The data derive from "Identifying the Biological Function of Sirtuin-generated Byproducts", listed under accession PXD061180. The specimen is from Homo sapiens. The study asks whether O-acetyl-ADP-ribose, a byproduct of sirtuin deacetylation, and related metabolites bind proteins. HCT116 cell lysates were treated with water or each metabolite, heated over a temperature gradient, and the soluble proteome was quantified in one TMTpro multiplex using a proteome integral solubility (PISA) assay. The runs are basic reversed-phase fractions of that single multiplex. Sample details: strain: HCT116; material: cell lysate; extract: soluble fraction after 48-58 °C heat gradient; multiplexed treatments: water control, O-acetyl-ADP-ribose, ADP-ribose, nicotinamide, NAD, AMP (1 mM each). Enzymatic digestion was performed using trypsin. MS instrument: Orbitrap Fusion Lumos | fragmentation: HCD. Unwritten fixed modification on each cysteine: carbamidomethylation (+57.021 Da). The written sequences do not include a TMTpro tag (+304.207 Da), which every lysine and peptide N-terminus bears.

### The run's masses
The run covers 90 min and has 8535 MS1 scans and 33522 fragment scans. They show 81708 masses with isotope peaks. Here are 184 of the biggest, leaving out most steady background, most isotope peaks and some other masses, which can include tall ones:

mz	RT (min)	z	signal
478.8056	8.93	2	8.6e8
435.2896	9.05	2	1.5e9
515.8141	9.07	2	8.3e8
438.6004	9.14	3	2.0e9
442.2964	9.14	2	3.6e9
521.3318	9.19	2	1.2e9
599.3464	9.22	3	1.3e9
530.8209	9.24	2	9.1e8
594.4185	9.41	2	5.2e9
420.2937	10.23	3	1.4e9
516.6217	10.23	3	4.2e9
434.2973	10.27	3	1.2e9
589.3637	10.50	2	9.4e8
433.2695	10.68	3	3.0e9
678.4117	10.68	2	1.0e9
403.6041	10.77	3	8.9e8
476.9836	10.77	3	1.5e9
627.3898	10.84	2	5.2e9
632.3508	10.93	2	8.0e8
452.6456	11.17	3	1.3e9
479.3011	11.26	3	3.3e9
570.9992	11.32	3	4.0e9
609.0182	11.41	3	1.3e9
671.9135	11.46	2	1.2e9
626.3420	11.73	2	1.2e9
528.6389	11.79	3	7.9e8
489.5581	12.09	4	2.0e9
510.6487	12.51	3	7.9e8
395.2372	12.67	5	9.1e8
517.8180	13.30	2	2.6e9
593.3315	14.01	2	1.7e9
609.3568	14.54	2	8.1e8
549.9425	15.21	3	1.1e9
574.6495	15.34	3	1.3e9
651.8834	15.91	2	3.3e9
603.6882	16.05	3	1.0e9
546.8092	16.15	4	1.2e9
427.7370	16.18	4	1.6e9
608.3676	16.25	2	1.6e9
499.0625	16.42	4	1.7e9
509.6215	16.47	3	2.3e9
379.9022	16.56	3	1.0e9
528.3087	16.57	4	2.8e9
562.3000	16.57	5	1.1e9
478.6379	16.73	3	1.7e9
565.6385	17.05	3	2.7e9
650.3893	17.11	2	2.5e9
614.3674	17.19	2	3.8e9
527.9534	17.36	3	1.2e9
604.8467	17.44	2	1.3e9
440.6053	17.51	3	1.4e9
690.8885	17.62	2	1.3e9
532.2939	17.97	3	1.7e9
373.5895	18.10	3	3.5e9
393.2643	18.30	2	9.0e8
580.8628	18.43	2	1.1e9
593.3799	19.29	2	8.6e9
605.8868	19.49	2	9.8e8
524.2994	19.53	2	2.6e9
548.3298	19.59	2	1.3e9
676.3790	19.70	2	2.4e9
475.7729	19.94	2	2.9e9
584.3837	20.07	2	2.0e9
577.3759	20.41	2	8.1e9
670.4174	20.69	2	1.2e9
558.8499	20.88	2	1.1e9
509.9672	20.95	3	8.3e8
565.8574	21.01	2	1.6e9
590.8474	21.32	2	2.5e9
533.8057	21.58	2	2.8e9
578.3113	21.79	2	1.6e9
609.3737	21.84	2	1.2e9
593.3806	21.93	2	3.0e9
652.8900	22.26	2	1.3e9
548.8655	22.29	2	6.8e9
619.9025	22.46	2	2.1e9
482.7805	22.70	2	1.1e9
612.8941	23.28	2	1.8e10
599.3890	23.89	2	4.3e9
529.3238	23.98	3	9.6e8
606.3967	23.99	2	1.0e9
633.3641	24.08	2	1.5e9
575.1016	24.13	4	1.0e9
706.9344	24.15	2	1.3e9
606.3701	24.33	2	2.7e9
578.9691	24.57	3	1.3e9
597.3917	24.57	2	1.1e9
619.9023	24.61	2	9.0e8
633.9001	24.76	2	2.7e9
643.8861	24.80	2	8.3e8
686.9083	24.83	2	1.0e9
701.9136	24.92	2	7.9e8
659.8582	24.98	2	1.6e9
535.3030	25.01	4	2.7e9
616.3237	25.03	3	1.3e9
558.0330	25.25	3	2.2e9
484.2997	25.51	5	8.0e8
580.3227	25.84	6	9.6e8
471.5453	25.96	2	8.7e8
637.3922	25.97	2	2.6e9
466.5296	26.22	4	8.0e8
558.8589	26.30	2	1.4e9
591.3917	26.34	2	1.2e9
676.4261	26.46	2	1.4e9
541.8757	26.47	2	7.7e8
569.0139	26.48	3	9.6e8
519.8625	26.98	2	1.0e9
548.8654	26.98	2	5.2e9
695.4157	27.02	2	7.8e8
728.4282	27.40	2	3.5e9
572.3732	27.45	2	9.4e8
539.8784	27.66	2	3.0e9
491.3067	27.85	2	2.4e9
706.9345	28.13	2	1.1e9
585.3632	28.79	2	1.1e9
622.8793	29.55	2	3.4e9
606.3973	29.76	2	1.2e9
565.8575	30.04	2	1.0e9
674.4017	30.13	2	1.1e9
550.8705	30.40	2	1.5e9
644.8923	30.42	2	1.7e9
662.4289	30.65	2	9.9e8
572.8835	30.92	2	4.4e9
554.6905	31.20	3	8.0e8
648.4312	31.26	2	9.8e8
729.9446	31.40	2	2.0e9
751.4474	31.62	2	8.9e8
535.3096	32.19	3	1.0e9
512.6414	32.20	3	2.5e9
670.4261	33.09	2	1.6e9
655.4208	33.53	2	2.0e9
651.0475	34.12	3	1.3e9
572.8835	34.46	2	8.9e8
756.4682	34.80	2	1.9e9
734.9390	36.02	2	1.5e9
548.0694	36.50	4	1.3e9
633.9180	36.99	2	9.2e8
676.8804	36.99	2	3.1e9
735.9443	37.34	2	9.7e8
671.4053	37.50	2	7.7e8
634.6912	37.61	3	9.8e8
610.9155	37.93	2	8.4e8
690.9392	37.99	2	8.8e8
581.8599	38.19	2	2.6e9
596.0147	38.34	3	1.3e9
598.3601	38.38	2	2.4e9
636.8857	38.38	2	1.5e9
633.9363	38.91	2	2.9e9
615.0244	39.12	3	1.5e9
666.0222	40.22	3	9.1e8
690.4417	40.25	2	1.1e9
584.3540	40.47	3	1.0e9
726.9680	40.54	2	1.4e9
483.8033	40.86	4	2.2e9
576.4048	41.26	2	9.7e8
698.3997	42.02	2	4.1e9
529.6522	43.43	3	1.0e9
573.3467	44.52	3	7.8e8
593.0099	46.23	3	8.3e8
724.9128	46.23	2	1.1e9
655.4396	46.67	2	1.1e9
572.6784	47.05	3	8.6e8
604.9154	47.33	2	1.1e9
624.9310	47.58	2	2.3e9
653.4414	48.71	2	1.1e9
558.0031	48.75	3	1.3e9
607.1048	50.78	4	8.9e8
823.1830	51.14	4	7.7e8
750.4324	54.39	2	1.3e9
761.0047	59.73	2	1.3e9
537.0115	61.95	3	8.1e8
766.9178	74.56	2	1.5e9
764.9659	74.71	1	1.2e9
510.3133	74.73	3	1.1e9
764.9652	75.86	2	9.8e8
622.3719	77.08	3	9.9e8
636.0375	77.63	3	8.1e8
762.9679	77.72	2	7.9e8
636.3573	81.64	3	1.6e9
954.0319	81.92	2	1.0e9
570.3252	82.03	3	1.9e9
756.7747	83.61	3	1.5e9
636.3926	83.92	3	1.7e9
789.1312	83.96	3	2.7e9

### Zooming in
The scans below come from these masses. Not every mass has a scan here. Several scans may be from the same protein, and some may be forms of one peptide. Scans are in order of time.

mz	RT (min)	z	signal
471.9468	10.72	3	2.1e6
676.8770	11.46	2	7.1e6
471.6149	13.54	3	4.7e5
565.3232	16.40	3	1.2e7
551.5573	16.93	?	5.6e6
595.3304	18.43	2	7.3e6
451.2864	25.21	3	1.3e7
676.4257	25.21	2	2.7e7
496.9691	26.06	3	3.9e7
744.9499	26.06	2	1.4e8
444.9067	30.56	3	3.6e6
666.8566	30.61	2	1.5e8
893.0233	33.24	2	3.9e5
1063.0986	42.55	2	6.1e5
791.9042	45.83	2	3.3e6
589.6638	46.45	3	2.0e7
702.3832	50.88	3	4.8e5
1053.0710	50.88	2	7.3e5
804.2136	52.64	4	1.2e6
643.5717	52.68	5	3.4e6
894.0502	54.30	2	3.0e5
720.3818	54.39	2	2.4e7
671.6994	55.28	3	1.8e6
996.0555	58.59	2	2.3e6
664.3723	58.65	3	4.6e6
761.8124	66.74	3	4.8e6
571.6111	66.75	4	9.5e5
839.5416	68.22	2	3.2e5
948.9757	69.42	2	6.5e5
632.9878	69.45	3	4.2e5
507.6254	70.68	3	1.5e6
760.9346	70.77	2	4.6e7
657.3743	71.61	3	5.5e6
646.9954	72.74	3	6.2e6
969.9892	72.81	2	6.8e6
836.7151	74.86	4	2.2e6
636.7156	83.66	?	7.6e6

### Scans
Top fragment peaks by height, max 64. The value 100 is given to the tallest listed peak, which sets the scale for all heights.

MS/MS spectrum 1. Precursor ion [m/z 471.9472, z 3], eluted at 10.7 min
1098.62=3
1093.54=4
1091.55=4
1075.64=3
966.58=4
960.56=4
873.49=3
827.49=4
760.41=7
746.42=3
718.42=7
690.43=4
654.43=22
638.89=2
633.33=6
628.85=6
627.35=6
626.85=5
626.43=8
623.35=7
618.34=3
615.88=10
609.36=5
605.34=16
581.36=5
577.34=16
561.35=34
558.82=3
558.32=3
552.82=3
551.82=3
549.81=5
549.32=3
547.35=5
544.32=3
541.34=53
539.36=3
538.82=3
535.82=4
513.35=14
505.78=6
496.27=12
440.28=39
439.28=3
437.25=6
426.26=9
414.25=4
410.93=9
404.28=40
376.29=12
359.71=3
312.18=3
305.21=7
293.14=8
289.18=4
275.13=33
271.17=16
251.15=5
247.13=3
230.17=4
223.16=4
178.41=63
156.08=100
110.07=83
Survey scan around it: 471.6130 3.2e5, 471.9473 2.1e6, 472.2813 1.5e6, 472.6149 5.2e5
Best match: unknown

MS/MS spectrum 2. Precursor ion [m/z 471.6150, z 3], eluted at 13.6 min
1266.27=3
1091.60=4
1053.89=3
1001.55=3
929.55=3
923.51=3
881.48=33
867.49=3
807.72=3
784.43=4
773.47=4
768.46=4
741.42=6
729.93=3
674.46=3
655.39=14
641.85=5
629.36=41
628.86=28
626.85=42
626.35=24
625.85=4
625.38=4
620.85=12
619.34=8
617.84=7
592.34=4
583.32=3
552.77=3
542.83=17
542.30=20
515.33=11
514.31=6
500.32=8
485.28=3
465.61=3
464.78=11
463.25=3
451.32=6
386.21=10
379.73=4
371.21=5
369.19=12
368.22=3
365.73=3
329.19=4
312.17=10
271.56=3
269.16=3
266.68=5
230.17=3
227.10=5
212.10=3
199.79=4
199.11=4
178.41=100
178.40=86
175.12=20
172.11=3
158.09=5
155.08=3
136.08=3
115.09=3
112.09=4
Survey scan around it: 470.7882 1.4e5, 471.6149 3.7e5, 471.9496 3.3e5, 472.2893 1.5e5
Best match: ARPELGVGPGR (confidence 99%)
Fragment annotation: 175.12 -> y1, 329.19 -> y3, 386.21 -> y4, 485.28 -> y5, 542.30 -> y6, 655.39 -> y7, 784.43 -> y8, 881.48 -> y9, 266.68 -> b2 2+, 379.73 -> b4 2+, 464.78 -> b6 2+, 514.31 -> b7 2+, 542.83 -> b8 2+, 158.09 -> y1-NH3, 312.17 -> y3-NH3, 369.19 -> y4-NH3, 515.33 -> b2-NH3, 741.42 -> b4-NH3, 371.21 -> b4-NH3 2+, 465.61 -> precursor-H2O 3+, 212.10 -> internal GPG, 112.09 -> Imm-R-NH3

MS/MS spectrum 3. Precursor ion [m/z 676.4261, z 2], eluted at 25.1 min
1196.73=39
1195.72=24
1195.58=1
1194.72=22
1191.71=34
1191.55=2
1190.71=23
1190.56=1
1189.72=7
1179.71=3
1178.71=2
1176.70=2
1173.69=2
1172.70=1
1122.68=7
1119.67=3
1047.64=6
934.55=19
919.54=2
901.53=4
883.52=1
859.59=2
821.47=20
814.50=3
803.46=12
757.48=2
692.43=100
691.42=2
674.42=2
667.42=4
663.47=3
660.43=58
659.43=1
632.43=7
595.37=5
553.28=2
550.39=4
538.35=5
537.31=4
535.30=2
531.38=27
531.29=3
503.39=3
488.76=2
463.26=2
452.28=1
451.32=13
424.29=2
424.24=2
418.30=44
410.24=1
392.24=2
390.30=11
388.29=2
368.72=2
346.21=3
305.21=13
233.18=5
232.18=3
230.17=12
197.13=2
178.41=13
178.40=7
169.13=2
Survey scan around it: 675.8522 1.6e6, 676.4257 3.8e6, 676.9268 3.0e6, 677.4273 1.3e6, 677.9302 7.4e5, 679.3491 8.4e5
Best match: LIEPGSK (confidence 99%)
Fragment annotation: 451.32 -> y1, 538.35 -> y2, 595.37 -> y3, 692.43 -> y4, 821.47 -> y5, 934.55 -> y6, 418.30 -> b1, 531.38 -> b2, 660.43 -> b3, 757.48 -> b4, 814.50 -> b5, 901.53 -> b6, 674.42 -> y4-H2O, 803.46 -> y5-H2O, 883.52 -> b6-H2O, 390.30 -> a1, 503.39 -> a2, 632.43 -> a3, 667.42 -> precursor-H2O 2+, 305.21 -> cleaved tag

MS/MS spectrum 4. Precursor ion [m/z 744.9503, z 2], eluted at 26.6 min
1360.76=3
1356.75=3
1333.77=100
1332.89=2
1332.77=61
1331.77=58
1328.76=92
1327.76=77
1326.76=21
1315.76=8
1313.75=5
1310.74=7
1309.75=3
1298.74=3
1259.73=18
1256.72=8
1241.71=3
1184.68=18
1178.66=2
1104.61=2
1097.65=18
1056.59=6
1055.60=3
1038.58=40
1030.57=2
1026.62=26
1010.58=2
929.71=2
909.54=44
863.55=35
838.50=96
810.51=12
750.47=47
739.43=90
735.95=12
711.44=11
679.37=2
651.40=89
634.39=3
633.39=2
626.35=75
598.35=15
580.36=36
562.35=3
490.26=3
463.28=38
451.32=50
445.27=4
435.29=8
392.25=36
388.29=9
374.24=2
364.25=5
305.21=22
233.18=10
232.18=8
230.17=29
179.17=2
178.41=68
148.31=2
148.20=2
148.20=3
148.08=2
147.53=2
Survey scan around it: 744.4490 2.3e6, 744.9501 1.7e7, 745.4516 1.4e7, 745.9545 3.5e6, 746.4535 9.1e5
Best match: SAYLVAEK (confidence 99%)
Fragment annotation: 451.32 -> y1, 580.36 -> y2, 651.40 -> y3, 750.47 -> y4, 863.55 -> y5, 1026.62 -> y6, 1097.65 -> y7, 392.25 -> b1, 463.28 -> b2, 626.35 -> b3, 739.43 -> b4, 838.50 -> b5, 909.54 -> b6, 1038.58 -> b7, 562.35 -> y2-H2O, 633.39 -> y3-H2O, 445.27 -> b2-H2O, 364.25 -> a1, 435.29 -> a2, 598.35 -> a3, 711.44 -> a4, 810.51 -> a5, 1010.58 -> a7, 735.95 -> precursor-H2O 2+, 305.21 -> cleaved tag

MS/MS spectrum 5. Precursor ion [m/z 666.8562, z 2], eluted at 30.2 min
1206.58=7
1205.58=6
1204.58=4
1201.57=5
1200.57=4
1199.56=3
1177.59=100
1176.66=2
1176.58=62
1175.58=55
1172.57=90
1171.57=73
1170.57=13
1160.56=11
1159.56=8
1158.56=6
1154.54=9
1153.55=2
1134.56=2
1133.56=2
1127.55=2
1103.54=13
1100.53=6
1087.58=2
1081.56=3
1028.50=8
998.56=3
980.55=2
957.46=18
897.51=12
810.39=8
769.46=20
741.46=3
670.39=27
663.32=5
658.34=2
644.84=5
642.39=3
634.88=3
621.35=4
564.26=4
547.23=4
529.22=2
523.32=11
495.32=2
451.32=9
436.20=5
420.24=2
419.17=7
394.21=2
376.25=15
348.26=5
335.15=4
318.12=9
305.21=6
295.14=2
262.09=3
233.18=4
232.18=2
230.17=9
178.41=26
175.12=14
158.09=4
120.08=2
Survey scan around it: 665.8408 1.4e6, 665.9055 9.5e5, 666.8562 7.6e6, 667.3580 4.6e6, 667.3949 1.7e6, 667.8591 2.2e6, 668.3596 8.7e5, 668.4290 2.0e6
Best match: AFFVQTCR (confidence 99%)
Fragment annotation: 175.12 -> y1, 335.15 -> y2, 436.20 -> y3, 564.26 -> y4, 663.32 -> y5, 810.39 -> y6, 957.46 -> y7, 376.25 -> b1, 523.32 -> b2, 670.39 -> b3, 769.46 -> b4, 897.51 -> b5, 998.56 -> b6, 158.09 -> y1-NH3, 318.12 -> y2-NH3, 419.17 -> y3-NH3, 547.23 -> y4-NH3, 980.55 -> b6-H2O, 348.26 -> a1, 495.32 -> a2, 642.39 -> a3, 741.46 -> a4, 658.34 -> precursor-NH3 2+, 394.21 -> internal FFV, 120.08 -> Imm-F, 305.21 -> cleaved tag

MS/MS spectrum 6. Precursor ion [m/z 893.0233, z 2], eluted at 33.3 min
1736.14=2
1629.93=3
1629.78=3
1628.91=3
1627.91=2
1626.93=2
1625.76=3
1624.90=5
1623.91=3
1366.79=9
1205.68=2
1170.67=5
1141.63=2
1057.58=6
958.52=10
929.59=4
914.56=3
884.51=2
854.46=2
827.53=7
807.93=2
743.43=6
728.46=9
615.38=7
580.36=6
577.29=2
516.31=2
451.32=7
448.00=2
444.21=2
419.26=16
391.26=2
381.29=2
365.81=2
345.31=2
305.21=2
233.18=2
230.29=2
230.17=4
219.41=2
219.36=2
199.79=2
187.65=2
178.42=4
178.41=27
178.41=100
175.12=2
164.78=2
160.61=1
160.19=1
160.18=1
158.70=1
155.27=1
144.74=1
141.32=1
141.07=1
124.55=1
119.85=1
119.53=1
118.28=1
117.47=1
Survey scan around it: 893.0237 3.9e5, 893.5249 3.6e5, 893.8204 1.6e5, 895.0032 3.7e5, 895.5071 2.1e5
Best match: NPVLVSQYEK (confidence 99%)
Fragment annotation: 451.32 -> y1, 580.36 -> y2, 743.43 -> y3, 958.52 -> y5, 1057.58 -> y6, 1170.67 -> y7, 1366.79 -> y9, 419.26 -> b1, 516.31 -> b2, 615.38 -> b3, 728.46 -> b4, 827.53 -> b5, 914.56 -> b6, 1205.68 -> b8, 854.46 -> y4-NH3, 391.26 -> a1, 884.51 -> precursor-NH3 2+, 305.21 -> cleaved tag

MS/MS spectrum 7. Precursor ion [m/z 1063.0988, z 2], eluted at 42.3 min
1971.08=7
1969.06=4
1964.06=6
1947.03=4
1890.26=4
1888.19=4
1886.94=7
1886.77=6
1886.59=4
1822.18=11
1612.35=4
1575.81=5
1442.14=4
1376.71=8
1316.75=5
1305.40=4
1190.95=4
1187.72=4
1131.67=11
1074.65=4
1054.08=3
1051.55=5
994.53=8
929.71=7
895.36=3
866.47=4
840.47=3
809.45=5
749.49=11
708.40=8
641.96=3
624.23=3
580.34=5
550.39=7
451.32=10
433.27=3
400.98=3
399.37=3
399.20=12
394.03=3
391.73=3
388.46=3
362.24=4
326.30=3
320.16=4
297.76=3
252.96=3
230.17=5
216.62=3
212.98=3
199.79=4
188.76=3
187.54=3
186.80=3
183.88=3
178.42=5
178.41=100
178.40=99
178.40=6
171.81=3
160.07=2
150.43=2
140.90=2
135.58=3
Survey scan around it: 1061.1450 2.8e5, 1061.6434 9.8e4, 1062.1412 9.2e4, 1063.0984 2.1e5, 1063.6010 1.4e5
Best match: GAFQTGQGPLDAQVK (confidence 99%)
Fragment annotation: 451.32 -> y1, 550.39 -> y2, 749.49 -> y4, 1074.65 -> y7, 1131.67 -> y8, 1316.75 -> y10, 362.24 -> b1, 433.27 -> b2, 580.34 -> b3, 708.40 -> b4, 809.45 -> b5, 866.47 -> b6, 994.53 -> b7, 1051.55 -> b8, 1376.71 -> b11, 1575.81 -> b13

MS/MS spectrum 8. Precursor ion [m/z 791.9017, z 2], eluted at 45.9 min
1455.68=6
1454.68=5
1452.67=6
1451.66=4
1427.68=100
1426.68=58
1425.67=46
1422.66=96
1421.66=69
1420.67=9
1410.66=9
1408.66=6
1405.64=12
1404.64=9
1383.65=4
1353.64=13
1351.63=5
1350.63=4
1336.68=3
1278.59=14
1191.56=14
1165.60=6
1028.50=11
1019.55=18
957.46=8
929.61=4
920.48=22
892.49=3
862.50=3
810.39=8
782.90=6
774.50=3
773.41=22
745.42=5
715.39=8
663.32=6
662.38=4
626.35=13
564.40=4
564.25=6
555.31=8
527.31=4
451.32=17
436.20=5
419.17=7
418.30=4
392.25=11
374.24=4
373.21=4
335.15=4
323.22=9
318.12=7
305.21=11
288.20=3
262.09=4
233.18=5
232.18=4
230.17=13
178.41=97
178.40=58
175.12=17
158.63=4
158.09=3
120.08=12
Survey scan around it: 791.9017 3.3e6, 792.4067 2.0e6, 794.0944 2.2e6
Relative to scan 5, this peptide measures about 250.09 Da heavier. The peaks in common include scan 5's y1, y2, y3, y4, y5, y6 and y7. Shifted by that mass: that scan's b1 to 626.35 (b3 here), b2 to 773.41 (b4 here), b3 to 920.48 (b5 here), b4 to 1019.55 (b6 here).
Best match: SYAFFVQTCR (confidence 99%)
Fragment annotation: 175.12 -> y1, 335.15 -> y2, 436.20 -> y3, 564.25 -> y4, 663.32 -> y5, 810.39 -> y6, 957.46 -> y7, 1028.50 -> y8, 1191.56 -> y9, 392.25 -> b1, 555.31 -> b2, 626.35 -> b3, 773.41 -> b4, 920.48 -> b5, 1019.55 -> b6, 158.09 -> y1-NH3, 318.12 -> y2-NH3, 419.17 -> y3-NH3, 527.31 -> a2, 745.42 -> a4, 892.49 -> a5, 782.90 -> precursor-H2O 2+, 120.08 -> Imm-F, 305.21 -> cleaved tag

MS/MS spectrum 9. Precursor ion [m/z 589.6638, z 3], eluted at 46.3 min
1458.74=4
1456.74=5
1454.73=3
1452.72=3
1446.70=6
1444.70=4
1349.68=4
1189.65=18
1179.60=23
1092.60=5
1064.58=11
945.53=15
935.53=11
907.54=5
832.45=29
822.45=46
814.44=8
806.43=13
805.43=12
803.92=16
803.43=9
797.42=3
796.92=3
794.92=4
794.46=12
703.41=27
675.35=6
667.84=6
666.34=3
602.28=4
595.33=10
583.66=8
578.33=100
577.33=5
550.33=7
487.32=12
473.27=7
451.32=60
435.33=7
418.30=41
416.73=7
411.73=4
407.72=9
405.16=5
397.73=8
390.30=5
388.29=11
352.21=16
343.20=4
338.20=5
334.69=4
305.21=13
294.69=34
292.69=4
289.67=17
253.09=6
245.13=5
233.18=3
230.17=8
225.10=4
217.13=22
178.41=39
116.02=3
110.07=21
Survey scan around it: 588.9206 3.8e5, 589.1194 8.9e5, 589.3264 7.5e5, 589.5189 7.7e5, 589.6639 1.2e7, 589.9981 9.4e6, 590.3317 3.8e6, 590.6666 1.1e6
Best match: LCPFLEDHK (confidence 99%)
Fragment annotation: 451.32 -> y1, 294.69 -> y2 2+, 703.41 -> y3, 352.21 -> y3 2+, 832.45 -> y4, 416.73 -> y4 2+, 945.53 -> y5, 473.27 -> y5 2+, 1092.60 -> y6, 1189.65 -> y7, 595.33 -> y7 2+, 1349.68 -> y8, 675.35 -> y8 2+, 418.30 -> b1, 578.33 -> b2, 822.45 -> b4, 935.53 -> b5, 1064.58 -> b6, 1179.60 -> b7, 343.20 -> y3-H2O 2+, 814.44 -> y4-H2O, 407.72 -> y4-H2O 2+, 666.34 -> y8-H2O 2+, 390.30 -> a1, 550.33 -> a2, 794.46 -> a4, 907.54 -> a5, 583.66 -> precursor-H2O 3+, 217.13 -> internal PF-CO, 225.10 -> internal DH-CO, 245.13 -> internal PF, 253.09 -> internal DH, 405.16 -> internal CPF, 602.28 -> internal PFLED, 110.07 -> Imm-H, 305.21 -> cleaved tag

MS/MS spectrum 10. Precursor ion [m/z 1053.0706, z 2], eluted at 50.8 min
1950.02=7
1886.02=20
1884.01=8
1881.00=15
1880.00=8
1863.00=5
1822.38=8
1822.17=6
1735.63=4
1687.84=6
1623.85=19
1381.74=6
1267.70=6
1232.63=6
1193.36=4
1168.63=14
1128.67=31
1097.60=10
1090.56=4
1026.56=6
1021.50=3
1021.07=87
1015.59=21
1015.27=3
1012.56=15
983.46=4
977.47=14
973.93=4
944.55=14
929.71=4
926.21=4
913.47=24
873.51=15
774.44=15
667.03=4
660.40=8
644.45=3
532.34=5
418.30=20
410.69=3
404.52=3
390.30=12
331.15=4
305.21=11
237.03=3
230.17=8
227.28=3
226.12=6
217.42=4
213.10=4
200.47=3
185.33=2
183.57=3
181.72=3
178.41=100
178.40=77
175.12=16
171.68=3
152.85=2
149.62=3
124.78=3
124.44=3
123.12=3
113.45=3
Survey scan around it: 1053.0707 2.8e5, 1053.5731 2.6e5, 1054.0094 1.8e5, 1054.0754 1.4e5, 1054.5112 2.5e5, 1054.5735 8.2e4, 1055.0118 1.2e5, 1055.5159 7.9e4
Best match: INQNVAALPVASSVM(ox)DR (confidence 99%)
Fragment annotation: 175.12 -> y1, 977.47 -> y9, 1090.56 -> y10, 1232.63 -> y12, 1687.84 -> y16, 418.30 -> b1, 532.34 -> b2, 660.40 -> b3, 774.44 -> b4, 873.51 -> b5, 944.55 -> b6, 1015.59 -> b7, 1128.67 -> b8, 913.47 -> y9-CH4SO, 1026.56 -> y10-CH4SO, 1097.60 -> y11-CH4SO, 1168.63 -> y12-CH4SO, 1267.70 -> y13-CH4SO, 1381.74 -> y14-CH4SO, 1623.85 -> y16-CH4SO, 390.30 -> a1, 1021.07 -> precursor-CH4SO 2+, 305.21 -> cleaved tag

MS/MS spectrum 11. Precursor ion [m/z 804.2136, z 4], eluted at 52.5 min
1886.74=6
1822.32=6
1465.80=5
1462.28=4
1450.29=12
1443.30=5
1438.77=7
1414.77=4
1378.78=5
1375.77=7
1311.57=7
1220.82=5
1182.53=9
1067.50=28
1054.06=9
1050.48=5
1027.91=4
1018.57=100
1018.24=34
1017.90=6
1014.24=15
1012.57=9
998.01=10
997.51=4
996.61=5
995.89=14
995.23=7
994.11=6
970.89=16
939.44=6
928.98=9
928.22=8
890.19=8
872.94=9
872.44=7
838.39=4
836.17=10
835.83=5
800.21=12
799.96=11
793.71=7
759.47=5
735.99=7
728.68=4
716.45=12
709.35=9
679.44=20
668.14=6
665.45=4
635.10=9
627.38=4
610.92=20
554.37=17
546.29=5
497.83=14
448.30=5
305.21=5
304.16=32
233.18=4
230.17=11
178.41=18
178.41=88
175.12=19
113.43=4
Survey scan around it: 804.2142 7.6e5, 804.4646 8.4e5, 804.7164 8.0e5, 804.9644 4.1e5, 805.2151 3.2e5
Best match: GTKVILHLKEDQTEYLEER (confidence 99%)
Fragment annotation: 175.12 -> y1, 304.16 -> y2, 546.29 -> y4, 709.35 -> y5, 838.39 -> y6, 939.44 -> y7, 1067.50 -> y8, 1182.53 -> y9, 1311.57 -> y10, 872.44 -> y11 2+, 928.98 -> y12 2+, 997.51 -> y13 2+, 1054.06 -> y14 2+, 448.30 -> b3 2+, 497.83 -> b4 2+, 554.37 -> b5 2+, 1220.82 -> b6, 610.92 -> b6 2+, 679.44 -> b7 2+, 735.99 -> b8 2+, 635.10 -> b9 3+, 716.45 -> b11 3+, 835.83 -> b14 3+, 890.19 -> b15 3+, 1050.48 -> y8-NH3, 799.96 -> precursor-NH3 4+, 305.21 -> cleaved tag, 800.21 -> precursor-NH3 4+ M+1, 836.17 -> b14 3+ M+1, 872.94 -> y11 2+ M+1, 998.01 -> y13 2+ M+1

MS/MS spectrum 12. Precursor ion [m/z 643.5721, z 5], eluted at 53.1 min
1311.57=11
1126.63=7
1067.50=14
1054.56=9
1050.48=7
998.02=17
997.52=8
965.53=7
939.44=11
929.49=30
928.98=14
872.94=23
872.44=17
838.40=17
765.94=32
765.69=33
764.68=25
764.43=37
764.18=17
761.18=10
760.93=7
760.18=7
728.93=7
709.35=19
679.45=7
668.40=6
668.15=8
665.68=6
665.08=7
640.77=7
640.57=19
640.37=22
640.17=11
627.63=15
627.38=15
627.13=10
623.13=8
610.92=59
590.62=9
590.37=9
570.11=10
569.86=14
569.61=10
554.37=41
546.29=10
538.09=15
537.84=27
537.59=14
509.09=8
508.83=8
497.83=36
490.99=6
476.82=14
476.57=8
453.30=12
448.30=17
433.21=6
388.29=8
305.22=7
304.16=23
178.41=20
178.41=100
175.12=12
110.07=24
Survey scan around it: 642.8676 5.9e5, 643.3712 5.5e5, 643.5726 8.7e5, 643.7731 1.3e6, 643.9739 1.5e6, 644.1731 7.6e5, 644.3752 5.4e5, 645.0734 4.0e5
Same neutral mass as scan 11, in a different charge state. Recurring here: that scan's y5, y6, y7, y8, y10, y11 2+, y12 2+ and y13 2+.
Best match: GTKVILHLKEDQTEYLEER (confidence 99%)
Fragment annotation: 175.12 -> y1, 304.16 -> y2, 433.21 -> y3, 546.29 -> y4, 709.35 -> y5, 838.40 -> y6, 939.44 -> y7, 1067.50 -> y8, 1311.57 -> y10, 872.44 -> y11 2+, 928.98 -> y12 2+, 997.52 -> y13 2+, 448.30 -> b3 2+, 497.83 -> b4 2+, 554.37 -> b5 2+, 610.92 -> b6 2+, 679.45 -> b7 2+, 453.30 -> b7 3+, 490.99 -> b8 3+, 1050.48 -> y8-NH3, 640.17 -> precursor-NH3 5+, 110.07 -> Imm-H, 305.22 -> cleaved tag, 640.37 -> precursor-NH3 5+ M+1, 640.57 -> precursor-NH3 5+ M+2, 640.77 -> precursor-NH3 5+ M+3, 872.94 -> y11 2+ M+1, 998.02 -> y13 2+ M+1

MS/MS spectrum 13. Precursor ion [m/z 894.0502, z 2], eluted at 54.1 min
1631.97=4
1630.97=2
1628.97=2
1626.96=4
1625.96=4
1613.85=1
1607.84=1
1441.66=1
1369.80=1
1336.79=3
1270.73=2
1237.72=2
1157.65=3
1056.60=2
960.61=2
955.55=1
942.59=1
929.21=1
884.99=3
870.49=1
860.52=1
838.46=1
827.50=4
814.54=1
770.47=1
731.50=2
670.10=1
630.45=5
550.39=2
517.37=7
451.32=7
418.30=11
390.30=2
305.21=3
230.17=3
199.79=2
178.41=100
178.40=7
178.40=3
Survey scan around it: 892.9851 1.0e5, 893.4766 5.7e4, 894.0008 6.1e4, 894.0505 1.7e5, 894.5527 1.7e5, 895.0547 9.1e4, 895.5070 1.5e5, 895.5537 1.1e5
Best match: LVITTQGGYVK (confidence 99%)
Fragment annotation: 451.32 -> y1, 550.39 -> y2, 770.47 -> y4, 827.50 -> y5, 955.55 -> y6, 1056.60 -> y7, 1157.65 -> y8, 1270.73 -> y9, 1369.80 -> y10, 418.30 -> b1, 517.37 -> b2, 630.45 -> b3, 731.50 -> b4, 960.61 -> b6, 1237.72 -> b9, 1336.79 -> b10, 814.54 -> b5-H2O, 942.59 -> b6-H2O, 390.30 -> a1, 305.21 -> cleaved tag

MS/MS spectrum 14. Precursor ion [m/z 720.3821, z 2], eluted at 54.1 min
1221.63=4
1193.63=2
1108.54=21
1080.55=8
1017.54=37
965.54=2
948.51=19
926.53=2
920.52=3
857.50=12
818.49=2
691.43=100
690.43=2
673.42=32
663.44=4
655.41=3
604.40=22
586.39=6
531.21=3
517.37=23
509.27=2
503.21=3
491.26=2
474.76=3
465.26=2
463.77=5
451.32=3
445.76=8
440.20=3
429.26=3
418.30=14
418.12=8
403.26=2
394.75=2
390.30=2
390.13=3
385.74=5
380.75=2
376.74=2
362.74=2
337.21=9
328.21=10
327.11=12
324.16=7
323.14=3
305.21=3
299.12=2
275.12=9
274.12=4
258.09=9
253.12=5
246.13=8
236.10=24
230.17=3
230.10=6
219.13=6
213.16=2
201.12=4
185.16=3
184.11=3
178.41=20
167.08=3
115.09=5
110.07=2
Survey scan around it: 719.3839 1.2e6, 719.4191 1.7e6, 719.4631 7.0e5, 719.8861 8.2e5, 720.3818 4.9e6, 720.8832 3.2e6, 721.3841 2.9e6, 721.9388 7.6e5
Best match: LVSSPCCIVT (confidence 99%)
Fragment annotation: 219.13 -> y2, 418.30 -> b1, 517.37 -> b2, 604.40 -> b3, 691.43 -> b4, 948.51 -> b6, 1108.54 -> b7, 1221.63 -> b8, 201.12 -> y2-H2O, 586.39 -> b3-H2O, 673.42 -> b4-H2O, 390.30 -> a1, 663.44 -> a4, 920.52 -> a6, 1080.55 -> a7, 1193.63 -> a8, 185.16 -> internal IV-CO, 213.16 -> internal IV, 230.10 -> internal PC-CO, 246.13 -> internal CI-CO, 258.09 -> internal PC, 274.12 -> internal CI, 418.12 -> internal PCC, 531.21 -> internal PCCI, 305.21 -> cleaved tag

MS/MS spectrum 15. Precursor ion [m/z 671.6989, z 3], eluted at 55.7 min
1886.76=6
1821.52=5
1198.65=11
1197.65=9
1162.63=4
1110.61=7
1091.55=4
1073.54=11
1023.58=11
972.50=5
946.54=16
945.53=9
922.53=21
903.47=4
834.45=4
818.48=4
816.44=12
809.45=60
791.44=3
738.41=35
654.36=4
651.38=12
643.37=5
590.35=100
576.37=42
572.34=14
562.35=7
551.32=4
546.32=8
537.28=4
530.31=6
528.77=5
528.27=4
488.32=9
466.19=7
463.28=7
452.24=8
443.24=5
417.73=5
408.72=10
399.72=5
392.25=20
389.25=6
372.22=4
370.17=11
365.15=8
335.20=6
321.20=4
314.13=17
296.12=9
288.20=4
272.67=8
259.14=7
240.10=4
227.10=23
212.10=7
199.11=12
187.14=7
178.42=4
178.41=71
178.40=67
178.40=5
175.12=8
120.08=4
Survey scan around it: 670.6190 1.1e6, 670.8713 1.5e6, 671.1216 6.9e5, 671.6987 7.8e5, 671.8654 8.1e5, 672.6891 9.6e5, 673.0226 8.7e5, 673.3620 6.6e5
Best match: SPTPESSTIASYVTLR (confidence 99%)
Fragment annotation: 175.12 -> y1, 288.20 -> y2, 389.25 -> y3, 488.32 -> y4, 651.38 -> y5, 738.41 -> y6, 809.45 -> y7, 922.53 -> y8, 1023.58 -> y9, 1110.61 -> y10, 1197.65 -> y11, 392.25 -> b1, 590.35 -> b3, 816.44 -> b5, 903.47 -> b6, 1091.55 -> b8, 372.22 -> y3-NH3, 791.44 -> y7-H2O, 572.34 -> b3-H2O, 972.50 -> b7-H2O, 1073.54 -> b8-H2O, 562.35 -> a3, 199.11 -> internal PT, 227.10 -> internal PE, 296.12 -> internal PES-H2O, 314.13 -> internal PES, 1198.65 -> y11 M+1

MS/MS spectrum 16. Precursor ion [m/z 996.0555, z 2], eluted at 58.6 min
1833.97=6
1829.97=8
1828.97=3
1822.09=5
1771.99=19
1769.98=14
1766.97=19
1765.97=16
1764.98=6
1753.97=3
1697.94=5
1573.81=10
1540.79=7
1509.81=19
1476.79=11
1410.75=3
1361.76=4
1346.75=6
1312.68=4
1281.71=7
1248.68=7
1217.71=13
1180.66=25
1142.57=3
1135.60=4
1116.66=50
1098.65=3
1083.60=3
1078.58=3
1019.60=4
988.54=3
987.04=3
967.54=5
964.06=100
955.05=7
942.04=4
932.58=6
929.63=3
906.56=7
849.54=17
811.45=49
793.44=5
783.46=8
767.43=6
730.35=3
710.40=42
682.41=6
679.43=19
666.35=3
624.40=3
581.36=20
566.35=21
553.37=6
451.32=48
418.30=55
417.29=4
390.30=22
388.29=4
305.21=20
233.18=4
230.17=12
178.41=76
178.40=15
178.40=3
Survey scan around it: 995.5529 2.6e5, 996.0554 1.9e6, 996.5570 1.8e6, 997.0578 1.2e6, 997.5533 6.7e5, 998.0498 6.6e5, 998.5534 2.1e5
Best match: IYETPSM(ox)GLLDK (confidence 99%)
Fragment annotation: 451.32 -> y1, 566.35 -> y2, 679.43 -> y3, 849.54 -> y5, 1083.60 -> y7, 1180.66 -> y8, 1281.71 -> y9, 1410.75 -> y10, 1573.81 -> y11, 418.30 -> b1, 581.36 -> b2, 710.40 -> b3, 811.45 -> b4, 1142.57 -> b7, 1312.68 -> b9, 1540.79 -> b11, 932.58 -> y6-CH4SO, 1019.60 -> y7-CH4SO, 1116.66 -> y8-CH4SO, 1217.71 -> y9-CH4SO, 1346.75 -> y10-CH4SO, 1509.81 -> y11-CH4SO, 793.44 -> b4-H2O, 1078.58 -> b7-CH4SO, 1135.60 -> b8-CH4SO, 1248.68 -> b9-CH4SO, 1361.76 -> b10-CH4SO, 1476.79 -> b11-CH4SO, 390.30 -> a1, 553.37 -> a2, 682.41 -> a3, 783.46 -> a4, 964.06 -> precursor-CH4SO 2+, 987.04 -> precursor-H2O 2+, 305.21 -> cleaved tag

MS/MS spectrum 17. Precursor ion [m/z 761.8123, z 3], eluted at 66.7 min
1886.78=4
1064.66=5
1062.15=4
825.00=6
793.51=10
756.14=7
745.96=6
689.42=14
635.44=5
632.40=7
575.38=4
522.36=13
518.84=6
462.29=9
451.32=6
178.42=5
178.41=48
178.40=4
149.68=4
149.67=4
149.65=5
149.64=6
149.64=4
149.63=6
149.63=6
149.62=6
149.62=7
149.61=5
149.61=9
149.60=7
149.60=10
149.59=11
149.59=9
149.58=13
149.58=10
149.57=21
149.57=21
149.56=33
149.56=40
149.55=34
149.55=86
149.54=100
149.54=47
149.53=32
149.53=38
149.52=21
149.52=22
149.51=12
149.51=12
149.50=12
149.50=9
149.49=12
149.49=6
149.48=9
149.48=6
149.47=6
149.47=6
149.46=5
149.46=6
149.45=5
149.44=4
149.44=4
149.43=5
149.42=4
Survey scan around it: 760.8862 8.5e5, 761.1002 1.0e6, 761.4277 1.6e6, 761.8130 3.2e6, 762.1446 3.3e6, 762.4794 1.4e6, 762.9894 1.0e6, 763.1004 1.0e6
Best match: KADLINNLGTIAK (confidence 90%)
Fragment annotation: 451.32 -> y1, 522.36 -> y2, 635.44 -> y3, 793.51 -> y5, 462.29 -> b3 2+, 518.84 -> b4 2+, 575.38 -> b5 2+, 632.40 -> b6 2+, 689.42 -> b7 2+, 745.96 -> b8 2+, 825.00 -> b10 2+, 756.14 -> precursor-NH3 3+

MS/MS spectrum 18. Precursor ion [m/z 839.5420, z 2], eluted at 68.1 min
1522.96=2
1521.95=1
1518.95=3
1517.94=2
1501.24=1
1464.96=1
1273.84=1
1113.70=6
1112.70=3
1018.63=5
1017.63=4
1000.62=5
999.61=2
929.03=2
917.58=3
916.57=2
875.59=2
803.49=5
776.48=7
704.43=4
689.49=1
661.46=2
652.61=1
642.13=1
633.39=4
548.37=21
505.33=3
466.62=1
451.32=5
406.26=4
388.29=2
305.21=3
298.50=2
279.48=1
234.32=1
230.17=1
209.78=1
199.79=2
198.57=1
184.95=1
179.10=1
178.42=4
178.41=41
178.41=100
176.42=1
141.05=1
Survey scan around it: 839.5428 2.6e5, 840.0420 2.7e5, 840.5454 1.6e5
Best match: TVQAVLTIPK (confidence 99%)
Fragment annotation: 451.32 -> y1, 548.37 -> y2, 661.46 -> y3, 875.59 -> y5, 406.26 -> b1, 505.33 -> b2, 633.39 -> b3, 704.43 -> b4, 803.49 -> b5, 916.57 -> b6, 1017.63 -> b7, 999.61 -> b7-H2O, 1112.70 -> b8-H2O, 305.21 -> cleaved tag, 1018.63 -> b7 M+1

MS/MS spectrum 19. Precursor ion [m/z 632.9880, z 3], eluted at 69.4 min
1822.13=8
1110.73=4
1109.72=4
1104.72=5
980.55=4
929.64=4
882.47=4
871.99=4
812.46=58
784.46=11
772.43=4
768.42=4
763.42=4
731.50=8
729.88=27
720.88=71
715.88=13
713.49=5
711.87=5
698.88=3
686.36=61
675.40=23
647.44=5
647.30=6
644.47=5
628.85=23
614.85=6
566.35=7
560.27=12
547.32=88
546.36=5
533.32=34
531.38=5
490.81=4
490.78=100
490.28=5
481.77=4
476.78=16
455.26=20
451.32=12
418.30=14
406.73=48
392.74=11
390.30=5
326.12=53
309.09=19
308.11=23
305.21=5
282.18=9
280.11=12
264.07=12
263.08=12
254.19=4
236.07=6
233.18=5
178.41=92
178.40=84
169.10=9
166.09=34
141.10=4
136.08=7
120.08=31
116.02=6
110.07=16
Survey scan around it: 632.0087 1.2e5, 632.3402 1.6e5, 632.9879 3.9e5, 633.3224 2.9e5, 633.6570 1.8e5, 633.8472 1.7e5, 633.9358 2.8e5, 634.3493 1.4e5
Best match: IQEHPAIYDSICF (confidence 99%)
Fragment annotation: 166.09 -> y1, 326.12 -> y2, 418.30 -> b1, 546.36 -> b2, 675.40 -> b3, 812.46 -> b4, 406.73 -> b4 2+, 455.26 -> b5 2+, 980.55 -> b6, 490.78 -> b6 2+, 547.32 -> b7 2+, 628.85 -> b8 2+, 686.36 -> b9 2+, 729.88 -> b10 2+, 308.11 -> y2-H2O, 481.77 -> b6-H2O 2+, 720.88 -> b10-H2O 2+, 390.30 -> a1, 784.46 -> a4, 141.10 -> internal PA-CO, 169.10 -> internal PA, 282.18 -> internal PAI, 560.27 -> internal PAIYD, 647.30 -> internal PAIYDS, 110.07 -> Imm-H, 120.08 -> Imm-F, 136.08 -> Imm-Y, 305.21 -> cleaved tag

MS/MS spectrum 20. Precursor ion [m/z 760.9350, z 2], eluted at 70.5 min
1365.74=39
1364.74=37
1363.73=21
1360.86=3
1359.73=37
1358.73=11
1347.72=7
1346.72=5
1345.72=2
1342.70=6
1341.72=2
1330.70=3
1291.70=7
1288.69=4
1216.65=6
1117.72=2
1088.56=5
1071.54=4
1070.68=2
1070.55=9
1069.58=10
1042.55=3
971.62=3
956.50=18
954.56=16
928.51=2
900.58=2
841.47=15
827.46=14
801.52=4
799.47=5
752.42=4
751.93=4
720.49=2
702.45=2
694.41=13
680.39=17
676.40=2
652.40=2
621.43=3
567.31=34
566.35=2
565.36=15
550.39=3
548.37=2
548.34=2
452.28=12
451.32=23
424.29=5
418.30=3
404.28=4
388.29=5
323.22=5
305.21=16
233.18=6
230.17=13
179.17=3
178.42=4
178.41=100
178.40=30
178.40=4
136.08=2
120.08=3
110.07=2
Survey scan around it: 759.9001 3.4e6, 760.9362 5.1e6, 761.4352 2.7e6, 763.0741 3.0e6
Best match: FDLFENK (confidence 99%)
Fragment annotation: 451.32 -> y1, 565.36 -> y2, 694.41 -> y3, 841.47 -> y4, 954.56 -> y5, 1069.58 -> y6, 452.28 -> b1, 567.31 -> b2, 680.39 -> b3, 827.46 -> b4, 956.50 -> b5, 1070.55 -> b6, 548.34 -> y2-NH3, 676.40 -> y3-H2O, 424.29 -> a1, 652.40 -> a3, 799.47 -> a4, 928.51 -> a5, 1042.55 -> a6, 751.93 -> precursor-H2O 2+, 752.42 -> precursor-NH3 2+, 120.08 -> Imm-F, 305.21 -> cleaved tag

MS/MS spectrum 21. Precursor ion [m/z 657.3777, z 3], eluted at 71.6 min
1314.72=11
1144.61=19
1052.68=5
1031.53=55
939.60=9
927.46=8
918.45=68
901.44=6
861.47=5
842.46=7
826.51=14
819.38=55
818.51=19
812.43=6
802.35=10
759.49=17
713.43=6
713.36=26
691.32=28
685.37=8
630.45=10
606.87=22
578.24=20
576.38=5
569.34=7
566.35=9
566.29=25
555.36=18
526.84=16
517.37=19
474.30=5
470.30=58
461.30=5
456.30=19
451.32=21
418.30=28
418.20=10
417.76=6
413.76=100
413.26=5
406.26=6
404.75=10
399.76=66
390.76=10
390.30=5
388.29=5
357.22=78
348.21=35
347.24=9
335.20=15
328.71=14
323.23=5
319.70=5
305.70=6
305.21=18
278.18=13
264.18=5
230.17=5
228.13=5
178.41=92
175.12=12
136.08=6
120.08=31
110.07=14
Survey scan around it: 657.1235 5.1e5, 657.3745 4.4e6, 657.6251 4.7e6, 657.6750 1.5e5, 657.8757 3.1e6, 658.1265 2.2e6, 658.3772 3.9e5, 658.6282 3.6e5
Best match: LHTGLLLVQLCGGER (confidence 99%)
Fragment annotation: 175.12 -> y1, 418.20 -> y4, 578.24 -> y5, 691.32 -> y6, 819.38 -> y7, 918.45 -> y8, 1031.53 -> y9, 1144.61 -> y10, 1314.72 -> y12, 418.30 -> b1, 555.36 -> b2, 278.18 -> b2 2+, 328.71 -> b3 2+, 713.43 -> b4, 357.22 -> b4 2+, 826.51 -> b5, 413.76 -> b5 2+, 939.60 -> b6, 470.30 -> b6 2+, 1052.68 -> b7, 526.84 -> b7 2+, 576.38 -> b8 2+, 802.35 -> y7-NH3, 319.70 -> b3-H2O 2+, 348.21 -> b4-H2O 2+, 404.75 -> b5-H2O 2+, 461.30 -> b6-H2O 2+, 390.30 -> a1, 228.13 -> internal VQ, 110.07 -> Imm-H, 305.21 -> cleaved tag

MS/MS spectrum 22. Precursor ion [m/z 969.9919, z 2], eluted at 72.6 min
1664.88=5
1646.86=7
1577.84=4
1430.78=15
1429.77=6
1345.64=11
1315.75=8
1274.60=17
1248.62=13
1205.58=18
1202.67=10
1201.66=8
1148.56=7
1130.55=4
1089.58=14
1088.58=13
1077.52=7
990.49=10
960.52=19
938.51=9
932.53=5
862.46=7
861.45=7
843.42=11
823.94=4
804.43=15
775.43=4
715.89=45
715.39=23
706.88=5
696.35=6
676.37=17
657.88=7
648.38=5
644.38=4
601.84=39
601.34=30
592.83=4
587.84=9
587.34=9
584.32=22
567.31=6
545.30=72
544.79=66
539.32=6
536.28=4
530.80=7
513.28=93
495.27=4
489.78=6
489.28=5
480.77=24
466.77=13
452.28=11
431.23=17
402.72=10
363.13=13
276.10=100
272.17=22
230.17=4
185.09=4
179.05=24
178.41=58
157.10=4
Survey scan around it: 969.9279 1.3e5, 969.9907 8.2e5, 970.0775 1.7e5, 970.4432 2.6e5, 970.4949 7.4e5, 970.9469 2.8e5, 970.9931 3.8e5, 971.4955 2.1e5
Best match: FSHQGVQLIDFSPC (confidence 99%)
Fragment annotation: 179.05 -> y1, 276.10 -> y2, 363.13 -> y3, 452.28 -> b1, 539.32 -> b2, 676.37 -> b3, 804.43 -> b4, 861.45 -> b5, 960.52 -> b6, 1088.58 -> b7, 544.79 -> b7 2+, 1201.66 -> b8, 601.34 -> b8 2+, 657.88 -> b9 2+, 1429.77 -> b10, 715.39 -> b10 2+, 536.28 -> b7-NH3 2+, 706.88 -> b10-NH3 2+, 1646.86 -> b12-NH3, 648.38 -> a3, 932.53 -> a6, 545.30 -> b7 2+ M+1, 601.84 -> b8 2+ M+1, 862.46 -> b5 M+1, 1089.58 -> b7 M+1, 1202.67 -> b8 M+1

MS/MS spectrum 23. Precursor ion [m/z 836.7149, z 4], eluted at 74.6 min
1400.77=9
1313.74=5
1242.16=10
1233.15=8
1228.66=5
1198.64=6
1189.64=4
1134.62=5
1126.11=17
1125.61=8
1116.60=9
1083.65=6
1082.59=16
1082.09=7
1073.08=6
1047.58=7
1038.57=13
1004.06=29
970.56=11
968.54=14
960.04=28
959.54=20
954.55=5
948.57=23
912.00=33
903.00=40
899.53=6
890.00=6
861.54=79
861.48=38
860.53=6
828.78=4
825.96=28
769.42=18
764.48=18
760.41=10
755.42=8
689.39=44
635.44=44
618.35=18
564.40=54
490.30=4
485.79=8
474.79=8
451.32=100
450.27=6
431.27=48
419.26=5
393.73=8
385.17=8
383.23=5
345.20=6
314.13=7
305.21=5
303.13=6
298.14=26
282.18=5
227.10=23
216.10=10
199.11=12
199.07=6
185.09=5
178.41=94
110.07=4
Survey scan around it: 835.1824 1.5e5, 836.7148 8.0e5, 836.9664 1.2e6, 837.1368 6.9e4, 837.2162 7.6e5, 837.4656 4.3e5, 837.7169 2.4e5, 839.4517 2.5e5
Best match: NAQAPLALTESHLATLASSSQSPEAIK (confidence 99%)
Fragment annotation: 451.32 -> y1, 564.40 -> y2, 635.44 -> y3, 764.48 -> y4, 861.54 -> y5, 431.27 -> y5 2+, 948.57 -> y6, 474.79 -> y6 2+, 419.26 -> b1, 490.30 -> b2, 618.35 -> b3, 689.39 -> b4, 899.53 -> b6, 970.56 -> b7, 1083.65 -> b8, 1313.74 -> b10, 1400.77 -> b11, 769.42 -> b12 2+, 825.96 -> b13 2+, 861.48 -> b14 2+, 912.00 -> b15 2+, 968.54 -> b16 2+, 1004.06 -> b17 2+, 1047.58 -> b18 2+, 1134.62 -> b20 2+, 1198.64 -> b21 2+, 1242.16 -> b22 2+, 760.41 -> b12-H2O 2+, 903.00 -> b15-H2O 2+, 959.54 -> b16-H2O 2+, 960.04 -> b16-NH3 2+, 1038.57 -> b18-H2O 2+, 1082.09 -> b19-H2O 2+, 1082.59 -> b19-NH3 2+, 1125.61 -> b20-H2O 2+, 1126.11 -> b20-NH3 2+, 1189.64 -> b21-H2O 2+, 1233.15 -> b22-H2O 2+, 185.09 -> internal SP, 199.11 -> internal PE-CO, 216.10 -> internal SQ, 227.10 -> internal PE, 282.18 -> internal APL, 298.14 -> internal PEA, 303.13 -> internal SSQ, 314.13 -> internal SPE, 385.17 -> internal SPEA, 110.07 -> Imm-H, 305.21 -> cleaved tag

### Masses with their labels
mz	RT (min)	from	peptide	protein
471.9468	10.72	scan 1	not assigned	-
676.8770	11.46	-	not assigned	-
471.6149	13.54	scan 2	ARPELGVGPGR	BIRC6
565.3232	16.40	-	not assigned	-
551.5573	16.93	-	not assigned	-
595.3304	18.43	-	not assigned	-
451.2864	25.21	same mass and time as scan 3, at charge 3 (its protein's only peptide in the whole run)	LIEPGSK	SWAP70 (rests on one peptide)
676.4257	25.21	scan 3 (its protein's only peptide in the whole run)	LIEPGSK	SWAP70 (rests on one peptide)
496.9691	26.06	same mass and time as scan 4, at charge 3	SAYLVAEK	HSP90AB1 (or a close relative)
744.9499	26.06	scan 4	SAYLVAEK	HSP90AB1 (or a close relative)
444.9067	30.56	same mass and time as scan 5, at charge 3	AFFVQTCR	HMGB1 (or a close relative)
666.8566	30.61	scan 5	AFFVQTCR	HMGB1 (or a close relative)
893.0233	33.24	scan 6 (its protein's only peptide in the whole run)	NPVLVSQYEK	AMZ2 (rests on one peptide)
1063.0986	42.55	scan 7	GAFQTGQGPLDAQVK	BIRC6
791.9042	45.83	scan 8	SYAFFVQTCR	HMGB1 (or a close relative)
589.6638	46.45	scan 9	LCPFLEDHK	BIRC6
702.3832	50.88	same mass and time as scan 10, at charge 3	INQNVAALPVASSVM(ox)DR	BIRC6
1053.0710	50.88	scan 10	INQNVAALPVASSVM(ox)DR	BIRC6
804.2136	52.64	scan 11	GTKVILHLKEDQTEYLEER	HSP90AB1 (or a close relative)
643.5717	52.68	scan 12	GTKVILHLKEDQTEYLEER	HSP90AB1 (or a close relative)
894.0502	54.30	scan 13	LVITTQGGYVK	BIRC6
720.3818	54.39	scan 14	LVSSPCCIVT	HSP90AB1 (or a close relative)
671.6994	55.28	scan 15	SPTPESSTIASYVTLR	PLEKHA5
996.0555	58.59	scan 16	IYETPSM(ox)GLLDK	EIF3B
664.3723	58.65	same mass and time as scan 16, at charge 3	IYETPSM(ox)GLLDK	EIF3B
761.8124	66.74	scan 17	KADLINNLGTIAK	HSP90AB1 (or a close relative)
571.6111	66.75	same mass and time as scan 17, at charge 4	KADLINNLGTIAK	HSP90AB1 (or a close relative)
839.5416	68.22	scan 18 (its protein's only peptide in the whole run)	TVQAVLTIPK	SERPINF1 of Bos taurus, a contaminant (rests on one peptide)
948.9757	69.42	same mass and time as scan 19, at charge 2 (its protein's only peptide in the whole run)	IQEHPAIYDSICF	SAAL1 (rests on one peptide)
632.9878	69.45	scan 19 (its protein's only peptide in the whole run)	IQEHPAIYDSICF	SAAL1 (rests on one peptide)
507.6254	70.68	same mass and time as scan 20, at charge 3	FDLFENK	HSP90AB1 (or a close relative)
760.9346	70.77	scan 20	FDLFENK	HSP90AB1 (or a close relative)
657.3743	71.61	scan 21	LHTGLLLVQLCGGER	BIRC6
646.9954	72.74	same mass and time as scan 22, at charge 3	FSHQGVQLIDFSPC	EIF3B
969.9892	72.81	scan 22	FSHQGVQLIDFSPC	EIF3B
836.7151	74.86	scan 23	NAQAPLALTESHLATLASSSQSPEAIK	BIRC6
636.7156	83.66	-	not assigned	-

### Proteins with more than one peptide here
- Scans 2, 7, 9, 10, 13, 21 and 23: 7 peptides of Dual E2 ubiquitin-conjugating enzyme/E3 ubiquitin-protein ligase BIRC6 (BIRC6, Q9NR09). These scans cover residues 242-258, 266-276, 903-913, 1170-1178, 2076-2090, 2824-2838 and 3598-3624 of its 4857 residues.
- Scans 4, 11, 12, 14, 17 and 20: 5 peptides of Heat shock protein HSP 90-beta (HSP90AB1, P08238). These scans cover residues 95-107, 135-142, 178-196, 341-347 and 584-593 of its 724 residues. Each could also come from a close relative.
- Scans 5 and 8: 2 peptides of High mobility group protein B1 (HMGB1, P09429). These scans cover residues 15-24 of its 215 residues. Each could also come from a close relative.
- Scans 16 and 22: 2 peptides of Eukaryotic translation initiation factor 3 subunit B (EIF3B, P55884). These scans cover residues 371-384 and 448-459 of its 814 residues.